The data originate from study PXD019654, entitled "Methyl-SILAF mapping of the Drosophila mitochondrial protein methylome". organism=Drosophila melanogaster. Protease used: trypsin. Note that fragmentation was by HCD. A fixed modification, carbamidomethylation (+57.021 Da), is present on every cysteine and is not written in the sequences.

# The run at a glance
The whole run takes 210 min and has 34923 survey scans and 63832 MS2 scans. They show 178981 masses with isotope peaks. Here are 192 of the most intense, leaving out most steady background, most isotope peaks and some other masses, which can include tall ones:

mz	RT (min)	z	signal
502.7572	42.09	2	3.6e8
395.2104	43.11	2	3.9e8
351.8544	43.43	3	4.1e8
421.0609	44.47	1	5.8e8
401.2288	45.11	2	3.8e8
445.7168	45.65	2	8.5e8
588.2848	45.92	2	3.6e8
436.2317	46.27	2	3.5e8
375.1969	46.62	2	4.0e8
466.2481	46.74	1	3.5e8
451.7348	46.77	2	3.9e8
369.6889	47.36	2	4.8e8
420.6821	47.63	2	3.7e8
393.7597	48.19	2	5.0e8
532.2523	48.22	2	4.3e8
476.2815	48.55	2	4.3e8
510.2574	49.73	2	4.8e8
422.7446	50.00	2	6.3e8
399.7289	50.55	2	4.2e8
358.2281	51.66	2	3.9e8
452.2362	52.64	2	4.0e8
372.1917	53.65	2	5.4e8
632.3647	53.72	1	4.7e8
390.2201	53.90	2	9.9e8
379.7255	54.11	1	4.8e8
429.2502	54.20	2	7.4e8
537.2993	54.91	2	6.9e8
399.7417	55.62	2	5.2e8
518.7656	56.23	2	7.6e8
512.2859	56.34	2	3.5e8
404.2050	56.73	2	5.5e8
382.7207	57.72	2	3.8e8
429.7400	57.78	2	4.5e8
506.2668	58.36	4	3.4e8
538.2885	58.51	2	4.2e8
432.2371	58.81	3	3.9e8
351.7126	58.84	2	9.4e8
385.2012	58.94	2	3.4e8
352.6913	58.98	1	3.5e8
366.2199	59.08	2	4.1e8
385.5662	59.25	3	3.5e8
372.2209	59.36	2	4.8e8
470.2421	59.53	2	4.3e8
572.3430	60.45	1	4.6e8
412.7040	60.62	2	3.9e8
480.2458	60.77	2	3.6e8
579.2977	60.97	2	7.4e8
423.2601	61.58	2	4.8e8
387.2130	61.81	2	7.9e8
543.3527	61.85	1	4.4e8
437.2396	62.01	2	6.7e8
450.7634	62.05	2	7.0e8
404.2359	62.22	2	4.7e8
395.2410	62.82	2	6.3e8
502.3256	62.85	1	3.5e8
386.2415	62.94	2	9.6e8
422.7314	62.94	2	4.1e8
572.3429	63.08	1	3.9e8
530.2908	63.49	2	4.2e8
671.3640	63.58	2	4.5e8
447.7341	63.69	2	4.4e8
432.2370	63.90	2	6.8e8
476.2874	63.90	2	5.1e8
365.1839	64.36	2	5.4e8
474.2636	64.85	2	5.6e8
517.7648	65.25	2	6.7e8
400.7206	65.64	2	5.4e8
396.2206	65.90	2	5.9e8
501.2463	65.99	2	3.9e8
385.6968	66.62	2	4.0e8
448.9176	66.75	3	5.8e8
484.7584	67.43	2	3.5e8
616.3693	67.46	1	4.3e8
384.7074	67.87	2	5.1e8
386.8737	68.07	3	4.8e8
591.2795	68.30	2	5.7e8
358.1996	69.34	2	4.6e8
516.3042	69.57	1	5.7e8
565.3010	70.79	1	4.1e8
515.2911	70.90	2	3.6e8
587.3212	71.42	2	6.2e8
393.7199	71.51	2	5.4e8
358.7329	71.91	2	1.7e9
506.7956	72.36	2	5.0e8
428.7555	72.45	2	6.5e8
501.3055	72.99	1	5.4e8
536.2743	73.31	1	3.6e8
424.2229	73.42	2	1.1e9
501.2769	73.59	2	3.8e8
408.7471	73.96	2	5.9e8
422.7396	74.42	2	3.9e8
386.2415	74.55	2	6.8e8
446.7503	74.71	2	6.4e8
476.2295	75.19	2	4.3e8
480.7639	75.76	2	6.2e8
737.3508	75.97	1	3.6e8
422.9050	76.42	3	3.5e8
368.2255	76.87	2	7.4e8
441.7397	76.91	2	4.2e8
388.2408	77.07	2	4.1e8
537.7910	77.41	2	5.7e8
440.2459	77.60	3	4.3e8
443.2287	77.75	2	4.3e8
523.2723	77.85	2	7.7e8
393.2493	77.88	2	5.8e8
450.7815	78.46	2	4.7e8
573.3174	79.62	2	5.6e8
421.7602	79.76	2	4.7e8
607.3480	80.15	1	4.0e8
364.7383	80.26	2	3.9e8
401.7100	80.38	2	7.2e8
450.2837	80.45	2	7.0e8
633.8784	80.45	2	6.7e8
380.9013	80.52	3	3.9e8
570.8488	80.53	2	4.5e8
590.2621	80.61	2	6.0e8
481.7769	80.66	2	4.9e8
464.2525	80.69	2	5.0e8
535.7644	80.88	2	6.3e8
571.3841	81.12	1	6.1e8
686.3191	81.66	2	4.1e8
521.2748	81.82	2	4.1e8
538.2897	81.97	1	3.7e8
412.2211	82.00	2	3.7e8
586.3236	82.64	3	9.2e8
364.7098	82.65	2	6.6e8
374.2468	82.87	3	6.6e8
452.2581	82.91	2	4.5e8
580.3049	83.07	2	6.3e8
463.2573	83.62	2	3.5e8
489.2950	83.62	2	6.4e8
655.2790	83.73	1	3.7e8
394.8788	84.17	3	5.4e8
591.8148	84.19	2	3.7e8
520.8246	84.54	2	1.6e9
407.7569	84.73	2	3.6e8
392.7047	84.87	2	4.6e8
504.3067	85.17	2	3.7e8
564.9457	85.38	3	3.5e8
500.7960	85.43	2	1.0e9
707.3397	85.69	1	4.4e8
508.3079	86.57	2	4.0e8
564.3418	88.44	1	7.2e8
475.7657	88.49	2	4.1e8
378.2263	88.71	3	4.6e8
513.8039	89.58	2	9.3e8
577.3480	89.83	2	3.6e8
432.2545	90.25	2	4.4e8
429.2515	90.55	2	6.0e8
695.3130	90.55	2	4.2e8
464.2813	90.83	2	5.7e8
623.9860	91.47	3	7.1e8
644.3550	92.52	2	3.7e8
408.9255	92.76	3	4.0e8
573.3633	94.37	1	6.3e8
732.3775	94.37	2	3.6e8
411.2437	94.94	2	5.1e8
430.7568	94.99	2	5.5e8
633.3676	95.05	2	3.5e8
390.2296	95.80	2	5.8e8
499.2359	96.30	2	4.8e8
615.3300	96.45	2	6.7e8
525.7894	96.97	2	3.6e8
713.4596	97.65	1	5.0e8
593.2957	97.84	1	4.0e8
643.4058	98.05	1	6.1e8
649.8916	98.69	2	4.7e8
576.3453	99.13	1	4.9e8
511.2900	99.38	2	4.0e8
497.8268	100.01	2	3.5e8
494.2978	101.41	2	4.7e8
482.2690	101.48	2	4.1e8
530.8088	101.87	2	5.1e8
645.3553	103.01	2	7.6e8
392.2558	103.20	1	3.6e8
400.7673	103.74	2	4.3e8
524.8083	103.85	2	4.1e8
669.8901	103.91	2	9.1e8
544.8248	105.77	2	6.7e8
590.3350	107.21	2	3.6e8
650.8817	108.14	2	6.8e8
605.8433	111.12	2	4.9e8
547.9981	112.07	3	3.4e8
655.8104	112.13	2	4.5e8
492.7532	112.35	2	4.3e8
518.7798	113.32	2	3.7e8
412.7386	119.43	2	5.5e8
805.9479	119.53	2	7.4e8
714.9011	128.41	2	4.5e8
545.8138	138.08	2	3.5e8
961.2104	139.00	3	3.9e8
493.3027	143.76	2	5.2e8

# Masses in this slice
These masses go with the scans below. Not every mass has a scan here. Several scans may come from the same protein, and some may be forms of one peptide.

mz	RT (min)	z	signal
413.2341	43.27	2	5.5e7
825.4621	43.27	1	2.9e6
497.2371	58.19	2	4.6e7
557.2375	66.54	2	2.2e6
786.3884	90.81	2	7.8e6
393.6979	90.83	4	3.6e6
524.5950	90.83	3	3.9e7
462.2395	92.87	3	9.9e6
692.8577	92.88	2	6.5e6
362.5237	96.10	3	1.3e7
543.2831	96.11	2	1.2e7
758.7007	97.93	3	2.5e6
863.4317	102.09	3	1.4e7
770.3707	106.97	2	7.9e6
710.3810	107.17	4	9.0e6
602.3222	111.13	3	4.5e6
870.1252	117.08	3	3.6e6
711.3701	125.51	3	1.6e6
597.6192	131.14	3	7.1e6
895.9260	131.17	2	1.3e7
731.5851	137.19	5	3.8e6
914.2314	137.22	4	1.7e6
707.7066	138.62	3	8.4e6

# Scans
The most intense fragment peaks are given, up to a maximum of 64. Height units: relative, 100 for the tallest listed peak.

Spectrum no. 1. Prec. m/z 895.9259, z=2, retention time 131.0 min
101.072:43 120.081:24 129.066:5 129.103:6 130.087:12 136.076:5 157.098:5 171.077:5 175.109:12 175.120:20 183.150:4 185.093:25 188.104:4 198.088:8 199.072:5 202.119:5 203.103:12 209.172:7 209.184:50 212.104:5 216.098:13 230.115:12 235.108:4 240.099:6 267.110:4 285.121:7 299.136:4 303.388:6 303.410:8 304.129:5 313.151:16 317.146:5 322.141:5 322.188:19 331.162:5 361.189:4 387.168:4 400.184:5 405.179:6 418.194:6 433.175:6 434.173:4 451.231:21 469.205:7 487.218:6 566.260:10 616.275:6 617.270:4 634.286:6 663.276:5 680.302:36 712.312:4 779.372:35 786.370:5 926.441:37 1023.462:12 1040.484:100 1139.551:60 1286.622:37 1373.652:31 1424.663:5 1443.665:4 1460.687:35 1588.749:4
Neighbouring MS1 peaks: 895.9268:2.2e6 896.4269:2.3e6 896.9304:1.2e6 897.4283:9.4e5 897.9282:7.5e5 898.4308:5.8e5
Sequences that fit:
- TTQSSFVNFVNDEFR | confident
Source protein: Uricase (Uro, P16163)
Fragment matches: 175.120: y1; 322.188: y2; 451.231: y3; 566.260: y4; 680.302: y5; 779.372: y6; 926.441: y7; 1040.484: y8; 1139.551: y9; 1286.622: y10; 1373.652: y11; 1460.687: y12; 1588.749: y13; 203.103: b2; 331.162: b3; 418.194: b4; 663.276: y5-NH3; 1023.462: y8-NH3; 1443.665: y12-NH3; 786.370: y13-NH3++; 185.093: b2-H2O; 313.151: b3-H2O; 400.184: b4-H2O; 487.218: b5-H2O; 634.286: b6-H2O; 175.109: a2; 188.104: internal-QS-CO; 198.088: internal-QS-H2O; 202.119: internal-TQ-CO; 212.104: internal-TQ-H2O; 216.098: internal-QS; 230.115: internal-TQ; 235.108: internal-SF; 299.136: internal-TQS-H2O; 304.129: internal-SSF-H2O; 317.146: internal-TQS; 322.141: internal-SSF; 361.189: internal-FVN; 101.072: immonium Q; 120.081: immonium F

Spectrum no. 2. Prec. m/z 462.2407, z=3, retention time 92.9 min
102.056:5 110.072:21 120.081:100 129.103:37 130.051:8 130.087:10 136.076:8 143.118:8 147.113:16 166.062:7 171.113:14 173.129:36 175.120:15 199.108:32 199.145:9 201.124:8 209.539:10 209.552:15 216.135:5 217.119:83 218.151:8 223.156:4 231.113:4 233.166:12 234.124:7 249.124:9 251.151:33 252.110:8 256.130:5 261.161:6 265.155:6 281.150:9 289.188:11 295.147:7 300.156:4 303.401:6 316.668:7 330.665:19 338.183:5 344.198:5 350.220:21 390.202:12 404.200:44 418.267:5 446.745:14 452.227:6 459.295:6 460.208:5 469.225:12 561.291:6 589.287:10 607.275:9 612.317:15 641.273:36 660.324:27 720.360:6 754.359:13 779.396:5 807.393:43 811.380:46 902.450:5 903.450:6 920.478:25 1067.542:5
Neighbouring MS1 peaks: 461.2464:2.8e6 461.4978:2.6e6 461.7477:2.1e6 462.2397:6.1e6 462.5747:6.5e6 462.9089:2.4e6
Sequences that fit:
- SLHNHAFIFTPT | confident
Source protein: Uricase (Uro, P16163)
Fragment matches: 217.119: y2; 201.124: b2; 338.183: b3; 452.227: b4; 589.287: b5; 295.147: b5++; 660.324: b6; 330.665: b6++; 807.393: b7; 404.200: b7++; 920.478: b8; 1067.542: b9; 102.056: y1-H2O; 199.108: y2-H2O; 300.156: y3-H2O; 903.450: b8-NH3; 173.129: a2; 561.291: a5; 779.396: a7; 223.156: internal-LH-CO; 231.113: internal-FT-H2O; 233.166: internal-FI-CO; 249.124: internal-FT; 251.151: internal-LH; 252.110: internal-HN; 261.161: internal-FI; 460.208: internal-HNHA; 110.072: immonium H; 120.081: immonium F

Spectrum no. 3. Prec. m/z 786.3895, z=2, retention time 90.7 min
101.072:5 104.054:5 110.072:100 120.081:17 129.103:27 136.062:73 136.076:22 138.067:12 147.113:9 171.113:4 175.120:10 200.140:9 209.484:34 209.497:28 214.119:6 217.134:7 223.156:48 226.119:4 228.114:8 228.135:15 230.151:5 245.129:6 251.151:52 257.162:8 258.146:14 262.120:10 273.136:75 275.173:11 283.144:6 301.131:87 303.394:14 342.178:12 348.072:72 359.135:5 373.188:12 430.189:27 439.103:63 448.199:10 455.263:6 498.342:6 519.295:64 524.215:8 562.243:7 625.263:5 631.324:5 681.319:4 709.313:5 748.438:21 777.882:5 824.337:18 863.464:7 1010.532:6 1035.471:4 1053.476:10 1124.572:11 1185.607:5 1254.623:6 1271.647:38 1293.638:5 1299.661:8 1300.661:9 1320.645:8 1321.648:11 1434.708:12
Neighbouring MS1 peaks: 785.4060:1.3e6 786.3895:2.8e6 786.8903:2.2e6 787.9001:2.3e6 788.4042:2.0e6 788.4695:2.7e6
Sequences that fit:
- HYFNFDTKPFQK | confident
Source protein: Uricase (Uro, P16163)
Fragment matches: 147.113: y1; 275.173: y2; 519.295: y4; 748.438: y6; 863.464: y7; 1010.532: y8; 1124.572: y9; 1271.647: y10; 1434.708: y11; 301.131: b2; 448.199: b3; 562.243: b4; 709.313: b5; 824.337: b6; 1053.476: b8; 129.103: y1-H2O; 257.162: y2-H2O; 258.146: y2-NH3; 1254.623: y10-NH3; 430.189: b3-H2O; 1035.471: b8-H2O; 273.136: a2; 681.319: a5; 777.882: prec-NH3++; 217.134: internal-PF-CO; 230.151: internal-TK; 245.129: internal-PF; 262.120: internal-FN; 373.188: internal-PFQ; 524.215: internal-FNFD; 101.072: immonium Q; 110.072: immonium H; 120.081: immonium F; 136.076: immonium Y

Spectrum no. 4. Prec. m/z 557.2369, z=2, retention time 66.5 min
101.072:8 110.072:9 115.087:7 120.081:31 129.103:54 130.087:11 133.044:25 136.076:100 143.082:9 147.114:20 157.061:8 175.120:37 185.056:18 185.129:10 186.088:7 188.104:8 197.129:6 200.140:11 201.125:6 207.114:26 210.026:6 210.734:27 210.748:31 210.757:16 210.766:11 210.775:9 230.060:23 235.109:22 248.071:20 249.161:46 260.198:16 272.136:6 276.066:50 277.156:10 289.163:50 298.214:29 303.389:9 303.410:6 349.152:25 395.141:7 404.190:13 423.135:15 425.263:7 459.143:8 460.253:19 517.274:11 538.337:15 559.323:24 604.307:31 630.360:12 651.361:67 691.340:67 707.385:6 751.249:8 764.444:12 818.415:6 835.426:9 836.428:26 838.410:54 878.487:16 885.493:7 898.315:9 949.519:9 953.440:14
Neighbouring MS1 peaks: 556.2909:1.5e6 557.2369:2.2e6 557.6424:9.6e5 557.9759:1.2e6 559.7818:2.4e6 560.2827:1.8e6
Sequences that fit:
- CDFSSIDNR | confident
Source protein: Uricase (Uro, P16163)
Fragment matches: 175.120: y1; 289.163: y2; 404.190: y3; 517.274: y4; 604.307: y5; 691.340: y6; 838.410: y7; 953.440: y8; 276.066: b2; 423.135: b3; 272.136: y2-NH3; 133.044: a1; 248.071: a2; 395.141: a3; 120.081: immonium F

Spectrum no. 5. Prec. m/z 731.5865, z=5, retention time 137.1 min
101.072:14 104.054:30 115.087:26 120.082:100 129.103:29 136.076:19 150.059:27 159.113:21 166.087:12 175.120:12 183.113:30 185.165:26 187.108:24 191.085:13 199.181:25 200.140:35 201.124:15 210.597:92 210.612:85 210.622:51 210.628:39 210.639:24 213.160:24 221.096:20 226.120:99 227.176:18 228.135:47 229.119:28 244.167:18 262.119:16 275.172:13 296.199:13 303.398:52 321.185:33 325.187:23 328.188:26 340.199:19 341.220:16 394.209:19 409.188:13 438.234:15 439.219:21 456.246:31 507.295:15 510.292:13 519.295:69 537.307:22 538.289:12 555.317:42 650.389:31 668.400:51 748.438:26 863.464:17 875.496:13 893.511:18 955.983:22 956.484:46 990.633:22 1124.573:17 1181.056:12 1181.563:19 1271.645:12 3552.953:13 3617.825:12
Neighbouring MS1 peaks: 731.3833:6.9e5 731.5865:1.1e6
Sequences that fit:
- QVLDVLPQVSVISMTMPNKHYFNFDTKPFQK picked at isotope +2 | probable
Source protein: Uricase (Uro, P16163)
Fragment matches: 275.172: y2; 519.295: y4; 748.438: y6; 863.464: y7; 1124.573: y9; 1271.645: y10; 955.983: y15++; 1181.056: y19++; 228.135: b2; 341.220: b3; 456.246: b4; 555.317: b5; 668.400: b6; 893.511: b8; 129.103: y1-H2O; 438.234: b4-H2O; 439.219: b4-NH3; 537.307: b5-H2O; 538.289: b5-NH3; 650.389: b6-H2O; 875.496: b8-H2O; 101.072: a1; 200.140: a2; 325.187: internal-PQV; 328.188: internal-VLD; 340.199: internal-PNK; 409.188: internal-FNF; 104.054: immonium M; 120.082: immonium F; 136.076: immonium Y; 956.484: y15++ iso1; 1181.563: y19++ iso1

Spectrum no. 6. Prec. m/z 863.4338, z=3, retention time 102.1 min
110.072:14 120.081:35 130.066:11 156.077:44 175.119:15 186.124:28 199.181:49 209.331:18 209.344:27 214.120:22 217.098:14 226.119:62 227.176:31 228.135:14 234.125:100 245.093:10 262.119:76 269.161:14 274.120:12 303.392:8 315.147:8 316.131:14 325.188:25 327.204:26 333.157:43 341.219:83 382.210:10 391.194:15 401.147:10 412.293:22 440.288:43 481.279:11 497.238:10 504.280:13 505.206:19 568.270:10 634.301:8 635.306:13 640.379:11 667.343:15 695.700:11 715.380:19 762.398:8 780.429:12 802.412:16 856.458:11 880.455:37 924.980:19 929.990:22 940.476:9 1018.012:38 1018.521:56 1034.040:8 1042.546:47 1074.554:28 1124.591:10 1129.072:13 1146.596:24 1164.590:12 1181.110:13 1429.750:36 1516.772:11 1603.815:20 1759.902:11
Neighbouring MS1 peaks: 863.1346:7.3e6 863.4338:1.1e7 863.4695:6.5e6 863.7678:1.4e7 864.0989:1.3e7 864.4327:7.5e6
Sequences that fit:
- NFAGDPQVGVSSPSVQHTLYLSER | confident
Source protein: Uricase (Uro, P16163)
Fragment matches: 175.119: y1; 391.194: y3; 504.280: y4; 667.343: y5; 780.429: y6; 1146.596: y9; 1429.750: y12; 715.380: y12++; 1516.772: y13; 1603.815: y14; 802.412: y14++; 1759.902: y16; 880.455: y16++; 929.990: y17++; 1042.546: y19++; 262.119: b2; 333.157: b3; 505.206: b5; 1034.040: y19-NH3++; 245.093: b2-NH3; 315.147: b3-H2O; 316.131: b3-NH3; 234.125: a2; 226.119: internal-PQ; 228.135: internal-QV; 325.188: internal-PQV; 382.210: internal-PQVG; 481.279: internal-PQVGV; 110.072: immonium H; 120.081: immonium F

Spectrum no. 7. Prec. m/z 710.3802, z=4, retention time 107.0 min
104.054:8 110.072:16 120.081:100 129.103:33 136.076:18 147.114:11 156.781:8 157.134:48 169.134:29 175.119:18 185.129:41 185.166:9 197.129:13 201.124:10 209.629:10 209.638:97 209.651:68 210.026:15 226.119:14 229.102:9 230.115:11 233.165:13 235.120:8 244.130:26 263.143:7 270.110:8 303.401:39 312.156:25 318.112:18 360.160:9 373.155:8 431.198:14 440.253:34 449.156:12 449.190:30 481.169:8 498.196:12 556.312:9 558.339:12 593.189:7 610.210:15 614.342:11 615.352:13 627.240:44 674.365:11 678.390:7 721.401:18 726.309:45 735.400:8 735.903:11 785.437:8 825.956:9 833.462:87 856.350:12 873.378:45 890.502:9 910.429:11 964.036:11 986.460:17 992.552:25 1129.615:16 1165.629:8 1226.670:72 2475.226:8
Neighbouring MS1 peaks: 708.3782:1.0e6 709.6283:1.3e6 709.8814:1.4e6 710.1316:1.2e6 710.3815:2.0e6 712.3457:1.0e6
Sequences that fit:
- IAPGDNNEVFIPVDKPHGTIYAQLAR picked at isotope +3 | probable
Source protein: Uricase (Uro, P16163)
Fragment matches: 175.119: y1; 558.339: y5; 721.401: y6; 992.552: y9; 1129.615: y10; 1226.670: y11; 735.400: y13++; 833.462: y15++; 185.129: b2; 910.429: b9; 157.134: a2; 226.119: internal-APG; 270.110: internal-PGD; 312.156: internal-PVD; 440.253: internal-PVDK; 498.196: internal-PGDNN; 627.240: internal-PGDNNE; 674.365: internal-PVDKPH; 110.072: immonium H; 120.081: immonium F; 136.076: immonium Y; 735.903: y13++ iso1

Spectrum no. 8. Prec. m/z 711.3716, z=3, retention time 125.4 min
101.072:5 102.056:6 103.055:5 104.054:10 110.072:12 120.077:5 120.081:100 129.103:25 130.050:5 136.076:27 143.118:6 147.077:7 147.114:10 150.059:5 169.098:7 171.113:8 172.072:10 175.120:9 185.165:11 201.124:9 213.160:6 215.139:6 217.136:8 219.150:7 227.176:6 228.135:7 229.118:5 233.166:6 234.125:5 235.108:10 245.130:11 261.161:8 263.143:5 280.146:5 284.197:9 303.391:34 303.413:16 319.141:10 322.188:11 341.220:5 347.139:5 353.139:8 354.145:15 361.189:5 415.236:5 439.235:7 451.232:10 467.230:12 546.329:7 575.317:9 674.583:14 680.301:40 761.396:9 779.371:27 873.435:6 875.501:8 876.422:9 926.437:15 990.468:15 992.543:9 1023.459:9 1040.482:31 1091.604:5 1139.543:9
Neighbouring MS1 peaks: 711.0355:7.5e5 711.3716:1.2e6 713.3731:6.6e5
Sequences that fit:
- VLKTTQSSFVNFVNDEFR picked at isotope +1 | confident
Source protein: Uricase (Uro, P16163)
Fragment matches: 175.120: y1; 322.188: y2; 451.232: y3; 680.301: y5; 779.371: y6; 926.437: y7; 1040.482: y8; 1139.543: y9; 213.160: b2; 992.543: b9; 1091.604: b10; 1023.459: y8-NH3; 185.165: a2; 361.189: internal-FVN; 101.072: immonium Q; 102.056: immonium E; 120.081: immonium F

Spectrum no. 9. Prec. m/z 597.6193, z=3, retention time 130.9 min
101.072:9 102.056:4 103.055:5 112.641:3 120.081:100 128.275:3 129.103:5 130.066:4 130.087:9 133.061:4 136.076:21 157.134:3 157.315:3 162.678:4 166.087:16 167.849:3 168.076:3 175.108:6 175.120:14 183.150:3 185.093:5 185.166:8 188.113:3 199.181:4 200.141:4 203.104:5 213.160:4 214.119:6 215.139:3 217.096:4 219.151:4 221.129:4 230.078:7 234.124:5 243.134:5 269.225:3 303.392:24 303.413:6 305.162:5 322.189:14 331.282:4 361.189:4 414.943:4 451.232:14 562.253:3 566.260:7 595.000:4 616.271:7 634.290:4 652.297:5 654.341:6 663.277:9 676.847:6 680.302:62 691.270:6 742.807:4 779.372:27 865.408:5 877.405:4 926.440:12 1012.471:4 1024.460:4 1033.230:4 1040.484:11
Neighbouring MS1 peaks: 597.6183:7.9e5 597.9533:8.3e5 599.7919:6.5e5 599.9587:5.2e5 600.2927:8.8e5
The same neutral mass as scan 1, in a different charge state and at about the same time. The peaks in common include scan 1's y1, y2, y3, y4, y5, y6, y7 and y8.
Sequences that fit:
- TTQSSFVNFVNDEFR | confident
Source protein: Uricase (Uro, P16163)
Fragment matches: 175.120: y1; 322.189: y2; 451.232: y3; 566.260: y4; 680.302: y5; 779.372: y6; 926.440: y7; 1040.484: y8; 203.104: b2; 652.297: b6; 865.408: b8; 1012.471: b9; 305.162: y2-NH3; 663.277: y5-NH3; 185.093: b2-H2O; 634.290: b6-H2O; 175.108: a2; 214.119: internal-VN; 230.078: internal-ND; 361.189: internal-FVN; 101.072: immonium Q; 102.056: immonium E; 120.081: immonium F

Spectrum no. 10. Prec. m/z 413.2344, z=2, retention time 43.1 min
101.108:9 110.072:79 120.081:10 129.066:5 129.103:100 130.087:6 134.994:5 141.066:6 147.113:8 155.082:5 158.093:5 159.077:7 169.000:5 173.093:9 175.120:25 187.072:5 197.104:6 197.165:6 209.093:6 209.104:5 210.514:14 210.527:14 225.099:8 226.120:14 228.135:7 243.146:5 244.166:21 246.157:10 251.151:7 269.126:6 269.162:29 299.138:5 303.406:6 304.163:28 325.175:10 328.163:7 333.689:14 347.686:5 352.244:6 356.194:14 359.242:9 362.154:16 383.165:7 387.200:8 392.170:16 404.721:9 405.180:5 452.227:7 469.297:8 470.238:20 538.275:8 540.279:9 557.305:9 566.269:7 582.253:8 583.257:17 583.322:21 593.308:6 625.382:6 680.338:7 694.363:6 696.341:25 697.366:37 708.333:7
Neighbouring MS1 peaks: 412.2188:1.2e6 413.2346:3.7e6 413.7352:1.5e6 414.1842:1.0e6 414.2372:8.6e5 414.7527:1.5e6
Sequences that fit:
- KNINSHL | confident
Source protein: Uricase (Uro, P16163)
Fragment matches: 269.162: y2; 356.194: y3; 470.238: y4; 583.322: y5; 697.366: y6; 243.146: b2; 557.305: b5; 694.363: b6; 347.686: b6++; 251.151: y2-H2O; 452.227: y4-H2O; 680.338: y6-NH3; 226.120: b2-NH3; 540.279: b5-NH3; 101.108: a1; 404.721: prec-NH3++; 110.072: immonium H

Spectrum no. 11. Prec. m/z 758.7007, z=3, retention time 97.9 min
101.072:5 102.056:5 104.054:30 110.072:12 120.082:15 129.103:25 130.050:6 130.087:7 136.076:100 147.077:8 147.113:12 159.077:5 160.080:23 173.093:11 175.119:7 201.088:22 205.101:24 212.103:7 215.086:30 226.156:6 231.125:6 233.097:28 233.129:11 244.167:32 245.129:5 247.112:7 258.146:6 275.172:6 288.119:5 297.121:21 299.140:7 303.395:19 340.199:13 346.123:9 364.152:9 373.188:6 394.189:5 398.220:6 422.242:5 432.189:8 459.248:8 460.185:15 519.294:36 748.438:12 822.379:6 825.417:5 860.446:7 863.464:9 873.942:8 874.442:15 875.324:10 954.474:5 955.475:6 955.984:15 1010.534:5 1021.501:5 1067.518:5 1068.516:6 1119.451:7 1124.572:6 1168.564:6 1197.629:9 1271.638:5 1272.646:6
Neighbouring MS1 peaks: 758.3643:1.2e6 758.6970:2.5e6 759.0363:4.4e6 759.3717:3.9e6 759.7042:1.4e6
Against scan 3, the neutral mass is about 702.32 Da heavier. Shared peaks include that scan's y1, y2, y4, y6, y7, y8, y9 and y10.
Sequences that fit:
- MTMPNKHYFNFDTKPFQK | confident
Source protein: Uricase (Uro, P16163)
Fragment matches: 147.113: y1; 275.172: y2; 422.242: y3; 519.294: y4; 748.438: y6; 863.464: y7; 1010.534: y8; 1124.572: y9; 1271.638: y10; 955.984: y15++; 1021.501: y16++; 233.097: b2; 129.103: y1-H2O; 130.087: y1-NH3; 258.146: y2-NH3; 215.086: b2-H2O; 346.123: b3-H2O; 822.379: b7-H2O; 205.101: a2; 212.103: internal-PN; 226.156: internal-KP; 245.129: internal-PF; 340.199: internal-PNK; 364.152: internal-FDT; 373.188: internal-PFQ; 101.072: immonium Q; 104.054: immonium M; 110.072: immonium H; 120.082: immonium F; 136.076: immonium Y; 1272.646: y10 iso1

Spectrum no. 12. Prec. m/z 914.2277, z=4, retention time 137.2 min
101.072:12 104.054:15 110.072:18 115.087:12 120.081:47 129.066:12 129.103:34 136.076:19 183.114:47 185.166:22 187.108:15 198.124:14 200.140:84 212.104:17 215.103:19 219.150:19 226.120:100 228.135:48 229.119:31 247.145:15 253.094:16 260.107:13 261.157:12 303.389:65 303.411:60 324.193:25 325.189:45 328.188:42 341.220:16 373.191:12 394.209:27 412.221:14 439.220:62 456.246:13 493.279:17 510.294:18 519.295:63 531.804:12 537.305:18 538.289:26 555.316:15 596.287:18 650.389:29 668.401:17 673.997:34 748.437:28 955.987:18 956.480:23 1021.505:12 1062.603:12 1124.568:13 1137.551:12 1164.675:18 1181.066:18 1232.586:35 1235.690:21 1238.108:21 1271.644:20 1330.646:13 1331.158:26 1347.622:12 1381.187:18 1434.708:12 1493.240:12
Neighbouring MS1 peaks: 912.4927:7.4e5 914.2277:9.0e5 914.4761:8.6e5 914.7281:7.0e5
Sequences that fit:
- QVLDVLPQVSVISMTMPNKHYFNFDTKPFQK picked at isotope +2 | probable
- QVLDVLPQ(deam)VSVISMTMPNKHYFNFDTKPFQK picked at isotope +1 | unlikely
Source protein: Uricase (Uro, P16163)
Fragment matches (best match): 519.295: y4; 748.437: y6; 1124.568: y9; 1271.644: y10; 1434.708: y11; 955.987: y15++; 1021.505: y16++; 1137.551: y18++; 1181.066: y19++; 1330.646: y22++; 228.135: b2; 341.220: b3; 456.246: b4; 555.316: b5; 668.401: b6; 129.103: y1-H2O; 439.220: b4-NH3; 537.305: b5-H2O; 538.289: b5-NH3; 650.389: b6-H2O; 101.072: a1; 200.140: a2; 187.108: internal-VS; 198.124: internal-PQ-CO; 212.104: internal-PN; 215.103: internal-DV; 226.120: internal-PQ; 229.119: internal-LD; 325.189: internal-PQV; 328.188: internal-VLD; 373.191: internal-PFQ; 412.221: internal-PQVS; 104.054: immonium M; 110.072: immonium H; 120.081: immonium F; 136.076: immonium Y; 956.480: y15++ iso1; 1331.158: y22++ iso1

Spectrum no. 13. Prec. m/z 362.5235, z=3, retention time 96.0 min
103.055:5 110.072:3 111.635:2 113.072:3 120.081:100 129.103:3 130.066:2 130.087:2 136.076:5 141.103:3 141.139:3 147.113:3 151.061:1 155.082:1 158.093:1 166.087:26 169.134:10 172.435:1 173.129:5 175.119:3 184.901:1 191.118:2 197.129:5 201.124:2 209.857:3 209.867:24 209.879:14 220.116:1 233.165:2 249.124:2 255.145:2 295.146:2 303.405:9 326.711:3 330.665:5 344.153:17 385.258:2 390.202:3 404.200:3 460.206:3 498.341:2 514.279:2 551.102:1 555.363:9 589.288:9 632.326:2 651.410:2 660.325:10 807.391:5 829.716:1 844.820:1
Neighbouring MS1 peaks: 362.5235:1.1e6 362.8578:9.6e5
Against scan 2, the neutral mass is about 299.15 Da lighter. Shared peaks include scan 2's b2, b5, b5++, b6, b6++, b7 and b7++.
Sequences that fit:
- SLHNHAFIF | probable
Source protein: Uricase (Uro, P16163)
Fragment matches: 166.087: y1; 201.124: b2; 589.288: b5; 295.146: b5++; 660.325: b6; 330.665: b6++; 807.391: b7; 404.200: b7++; 173.129: a2; 632.326: a6; 460.206: internal-HNHA; 110.072: immonium H; 120.081: immonium F

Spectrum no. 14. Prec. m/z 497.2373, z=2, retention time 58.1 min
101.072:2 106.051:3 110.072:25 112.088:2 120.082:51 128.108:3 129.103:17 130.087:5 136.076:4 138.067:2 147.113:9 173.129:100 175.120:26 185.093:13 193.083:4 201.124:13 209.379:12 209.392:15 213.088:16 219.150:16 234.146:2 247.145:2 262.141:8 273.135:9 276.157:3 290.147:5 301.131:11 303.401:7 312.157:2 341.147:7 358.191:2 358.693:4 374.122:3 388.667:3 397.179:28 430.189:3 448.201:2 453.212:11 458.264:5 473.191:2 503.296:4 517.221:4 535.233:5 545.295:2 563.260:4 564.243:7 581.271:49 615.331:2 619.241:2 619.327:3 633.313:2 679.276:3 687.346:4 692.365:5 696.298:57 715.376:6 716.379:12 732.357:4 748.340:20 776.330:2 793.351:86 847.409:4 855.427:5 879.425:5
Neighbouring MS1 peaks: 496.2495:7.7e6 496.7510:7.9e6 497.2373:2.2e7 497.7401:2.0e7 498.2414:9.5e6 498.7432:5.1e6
Sequences that fit:
- SLPDQYDR | confident
Source protein: Uricase (Uro, P16163)
Fragment matches: 175.120: y1; 290.147: y2; 453.212: y3; 581.271: y4; 696.298: y5; 793.351: y6; 397.179: y6++; 201.124: b2; 563.260: y4-H2O; 564.243: y4-NH3; 679.276: y5-NH3; 776.330: y6-NH3; 388.667: y6-NH3++; 173.129: a2; 185.093: internal-PD-CO; 213.088: internal-PD; 341.147: internal-PDQ; 619.241: internal-PDQYD; 101.072: immonium Q; 112.088: immonium R-NH3; 136.076: immonium Y

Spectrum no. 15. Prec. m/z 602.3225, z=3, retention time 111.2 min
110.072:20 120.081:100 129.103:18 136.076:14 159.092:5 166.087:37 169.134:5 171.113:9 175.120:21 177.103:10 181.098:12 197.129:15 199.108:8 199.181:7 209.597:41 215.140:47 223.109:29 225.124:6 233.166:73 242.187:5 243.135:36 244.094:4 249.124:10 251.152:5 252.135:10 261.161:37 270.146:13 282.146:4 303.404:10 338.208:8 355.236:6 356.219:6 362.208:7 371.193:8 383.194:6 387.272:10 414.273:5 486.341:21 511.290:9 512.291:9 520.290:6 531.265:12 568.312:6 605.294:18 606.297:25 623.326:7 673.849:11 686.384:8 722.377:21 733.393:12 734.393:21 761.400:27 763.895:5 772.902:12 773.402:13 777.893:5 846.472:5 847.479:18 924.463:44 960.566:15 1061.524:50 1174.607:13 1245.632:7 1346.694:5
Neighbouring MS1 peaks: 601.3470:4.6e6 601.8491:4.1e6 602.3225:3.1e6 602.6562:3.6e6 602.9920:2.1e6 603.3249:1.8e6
Sequences that fit:
- IFTPTALHYCDVVIR | confident
Source protein: Uricase (Uro, P16163)
Fragment matches: 175.120: y1; 387.272: y3; 486.341: y4; 761.400: y6; 924.463: y7; 1061.524: y8; 531.265: y8++; 1174.607: y9; 623.326: y10++; 1346.694: y11; 673.849: y11++; 722.377: y12++; 772.902: y13++; 261.161: b2; 362.208: b3; 763.895: y13-H2O++; 233.166: a2; 171.113: internal-TP-CO; 181.098: internal-TP-H2O; 199.108: internal-TP; 249.124: internal-FT; 251.152: internal-LH; 252.135: internal-PTA-H2O; 270.146: internal-PTA; 371.193: internal-TPTA; 520.290: internal-PTALH; 110.072: immonium H; 120.081: immonium F; 136.076: immonium Y; 773.402: y13++ iso1

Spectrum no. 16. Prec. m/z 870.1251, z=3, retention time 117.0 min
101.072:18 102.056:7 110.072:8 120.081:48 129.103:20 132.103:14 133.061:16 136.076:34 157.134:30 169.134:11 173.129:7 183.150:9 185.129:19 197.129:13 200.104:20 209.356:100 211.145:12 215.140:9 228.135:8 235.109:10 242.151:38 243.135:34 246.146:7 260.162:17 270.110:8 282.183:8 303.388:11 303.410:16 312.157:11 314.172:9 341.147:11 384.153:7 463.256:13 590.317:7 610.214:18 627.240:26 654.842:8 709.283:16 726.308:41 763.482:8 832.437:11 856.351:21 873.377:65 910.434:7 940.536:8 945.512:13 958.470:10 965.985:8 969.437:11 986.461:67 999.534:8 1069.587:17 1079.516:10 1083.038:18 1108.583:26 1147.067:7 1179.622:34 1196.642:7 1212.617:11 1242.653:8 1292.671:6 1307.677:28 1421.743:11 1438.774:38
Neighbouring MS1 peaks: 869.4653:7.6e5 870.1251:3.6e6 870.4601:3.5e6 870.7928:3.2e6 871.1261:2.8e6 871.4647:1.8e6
Sequences that fit:
- IAPGDNNEVFIPVDKPHGTIYAQL | probable
Source protein: Uricase (Uro, P16163)
Fragment matches: 132.103: y1; 260.162: y2; 999.534: y9; 1242.653: y11; 1438.774: y13; 1212.617: y22++; 185.129: b2; 282.183: b3; 910.434: b9; 242.151: y2-H2O; 243.135: y2-NH3; 314.172: y3-NH3; 590.317: y5-NH3; 1421.743: y13-NH3; 157.134: a2; 270.110: internal-PGD; 312.157: internal-PVD; 341.147: internal-APGD; 384.153: internal-PGDN; 627.240: internal-PGDNNE; 101.072: immonium Q; 102.056: immonium E; 110.072: immonium H; 120.081: immonium F; 136.076: immonium Y

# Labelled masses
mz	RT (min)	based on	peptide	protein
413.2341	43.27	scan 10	KNINSHL	Uro
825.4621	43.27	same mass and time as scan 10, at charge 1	KNINSHL	Uro
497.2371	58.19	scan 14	SLPDQYDR	Uro
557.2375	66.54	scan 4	CDFSSIDNR	Uro
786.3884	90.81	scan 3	HYFNFDTKPFQK	Uro
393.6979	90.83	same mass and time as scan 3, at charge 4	HYFNFDTKPFQK	Uro
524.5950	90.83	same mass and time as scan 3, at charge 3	HYFNFDTKPFQK	Uro
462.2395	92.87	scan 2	SLHNHAFIFTPT	Uro
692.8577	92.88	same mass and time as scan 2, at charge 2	SLHNHAFIFTPT	Uro
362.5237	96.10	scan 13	SLHNHAFIF	Uro
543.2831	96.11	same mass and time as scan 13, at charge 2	SLHNHAFIF	Uro
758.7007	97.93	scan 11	MTMPNKHYFNFDTKPFQK	Uro
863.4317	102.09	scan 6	NFAGDPQVGVSSPSVQHTLYLSER	Uro
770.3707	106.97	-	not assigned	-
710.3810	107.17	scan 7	IAPGDNNEVFIPVDKPHGTIYAQLAR picked at isotope +3	Uro
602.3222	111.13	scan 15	IFTPTALHYCDVVIR	Uro
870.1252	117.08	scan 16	IAPGDNNEVFIPVDKPHGTIYAQL	Uro
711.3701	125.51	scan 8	VLKTTQSSFVNFVNDEFR picked at isotope +1	Uro
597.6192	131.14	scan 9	TTQSSFVNFVNDEFR	Uro
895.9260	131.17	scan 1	TTQSSFVNFVNDEFR	Uro
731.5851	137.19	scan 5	QVLDVLPQVSVISMTMPNKHYFNFDTKPFQK picked at isotope +2	Uro
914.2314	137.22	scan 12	QVLDVLPQVSVISMTMPNKHYFNFDTKPFQK picked at isotope +2	Uro
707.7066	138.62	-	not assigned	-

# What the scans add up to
- Scans 1, 2, 3, 4, 5, 6, 7, 8, 9, 10, 11, 12, 13, 14, 15 and 16: 14 peptides of Uricase (Uro, P16163). These scans cover residues 159-189, 206-231 and 265-352 of its 352 residues.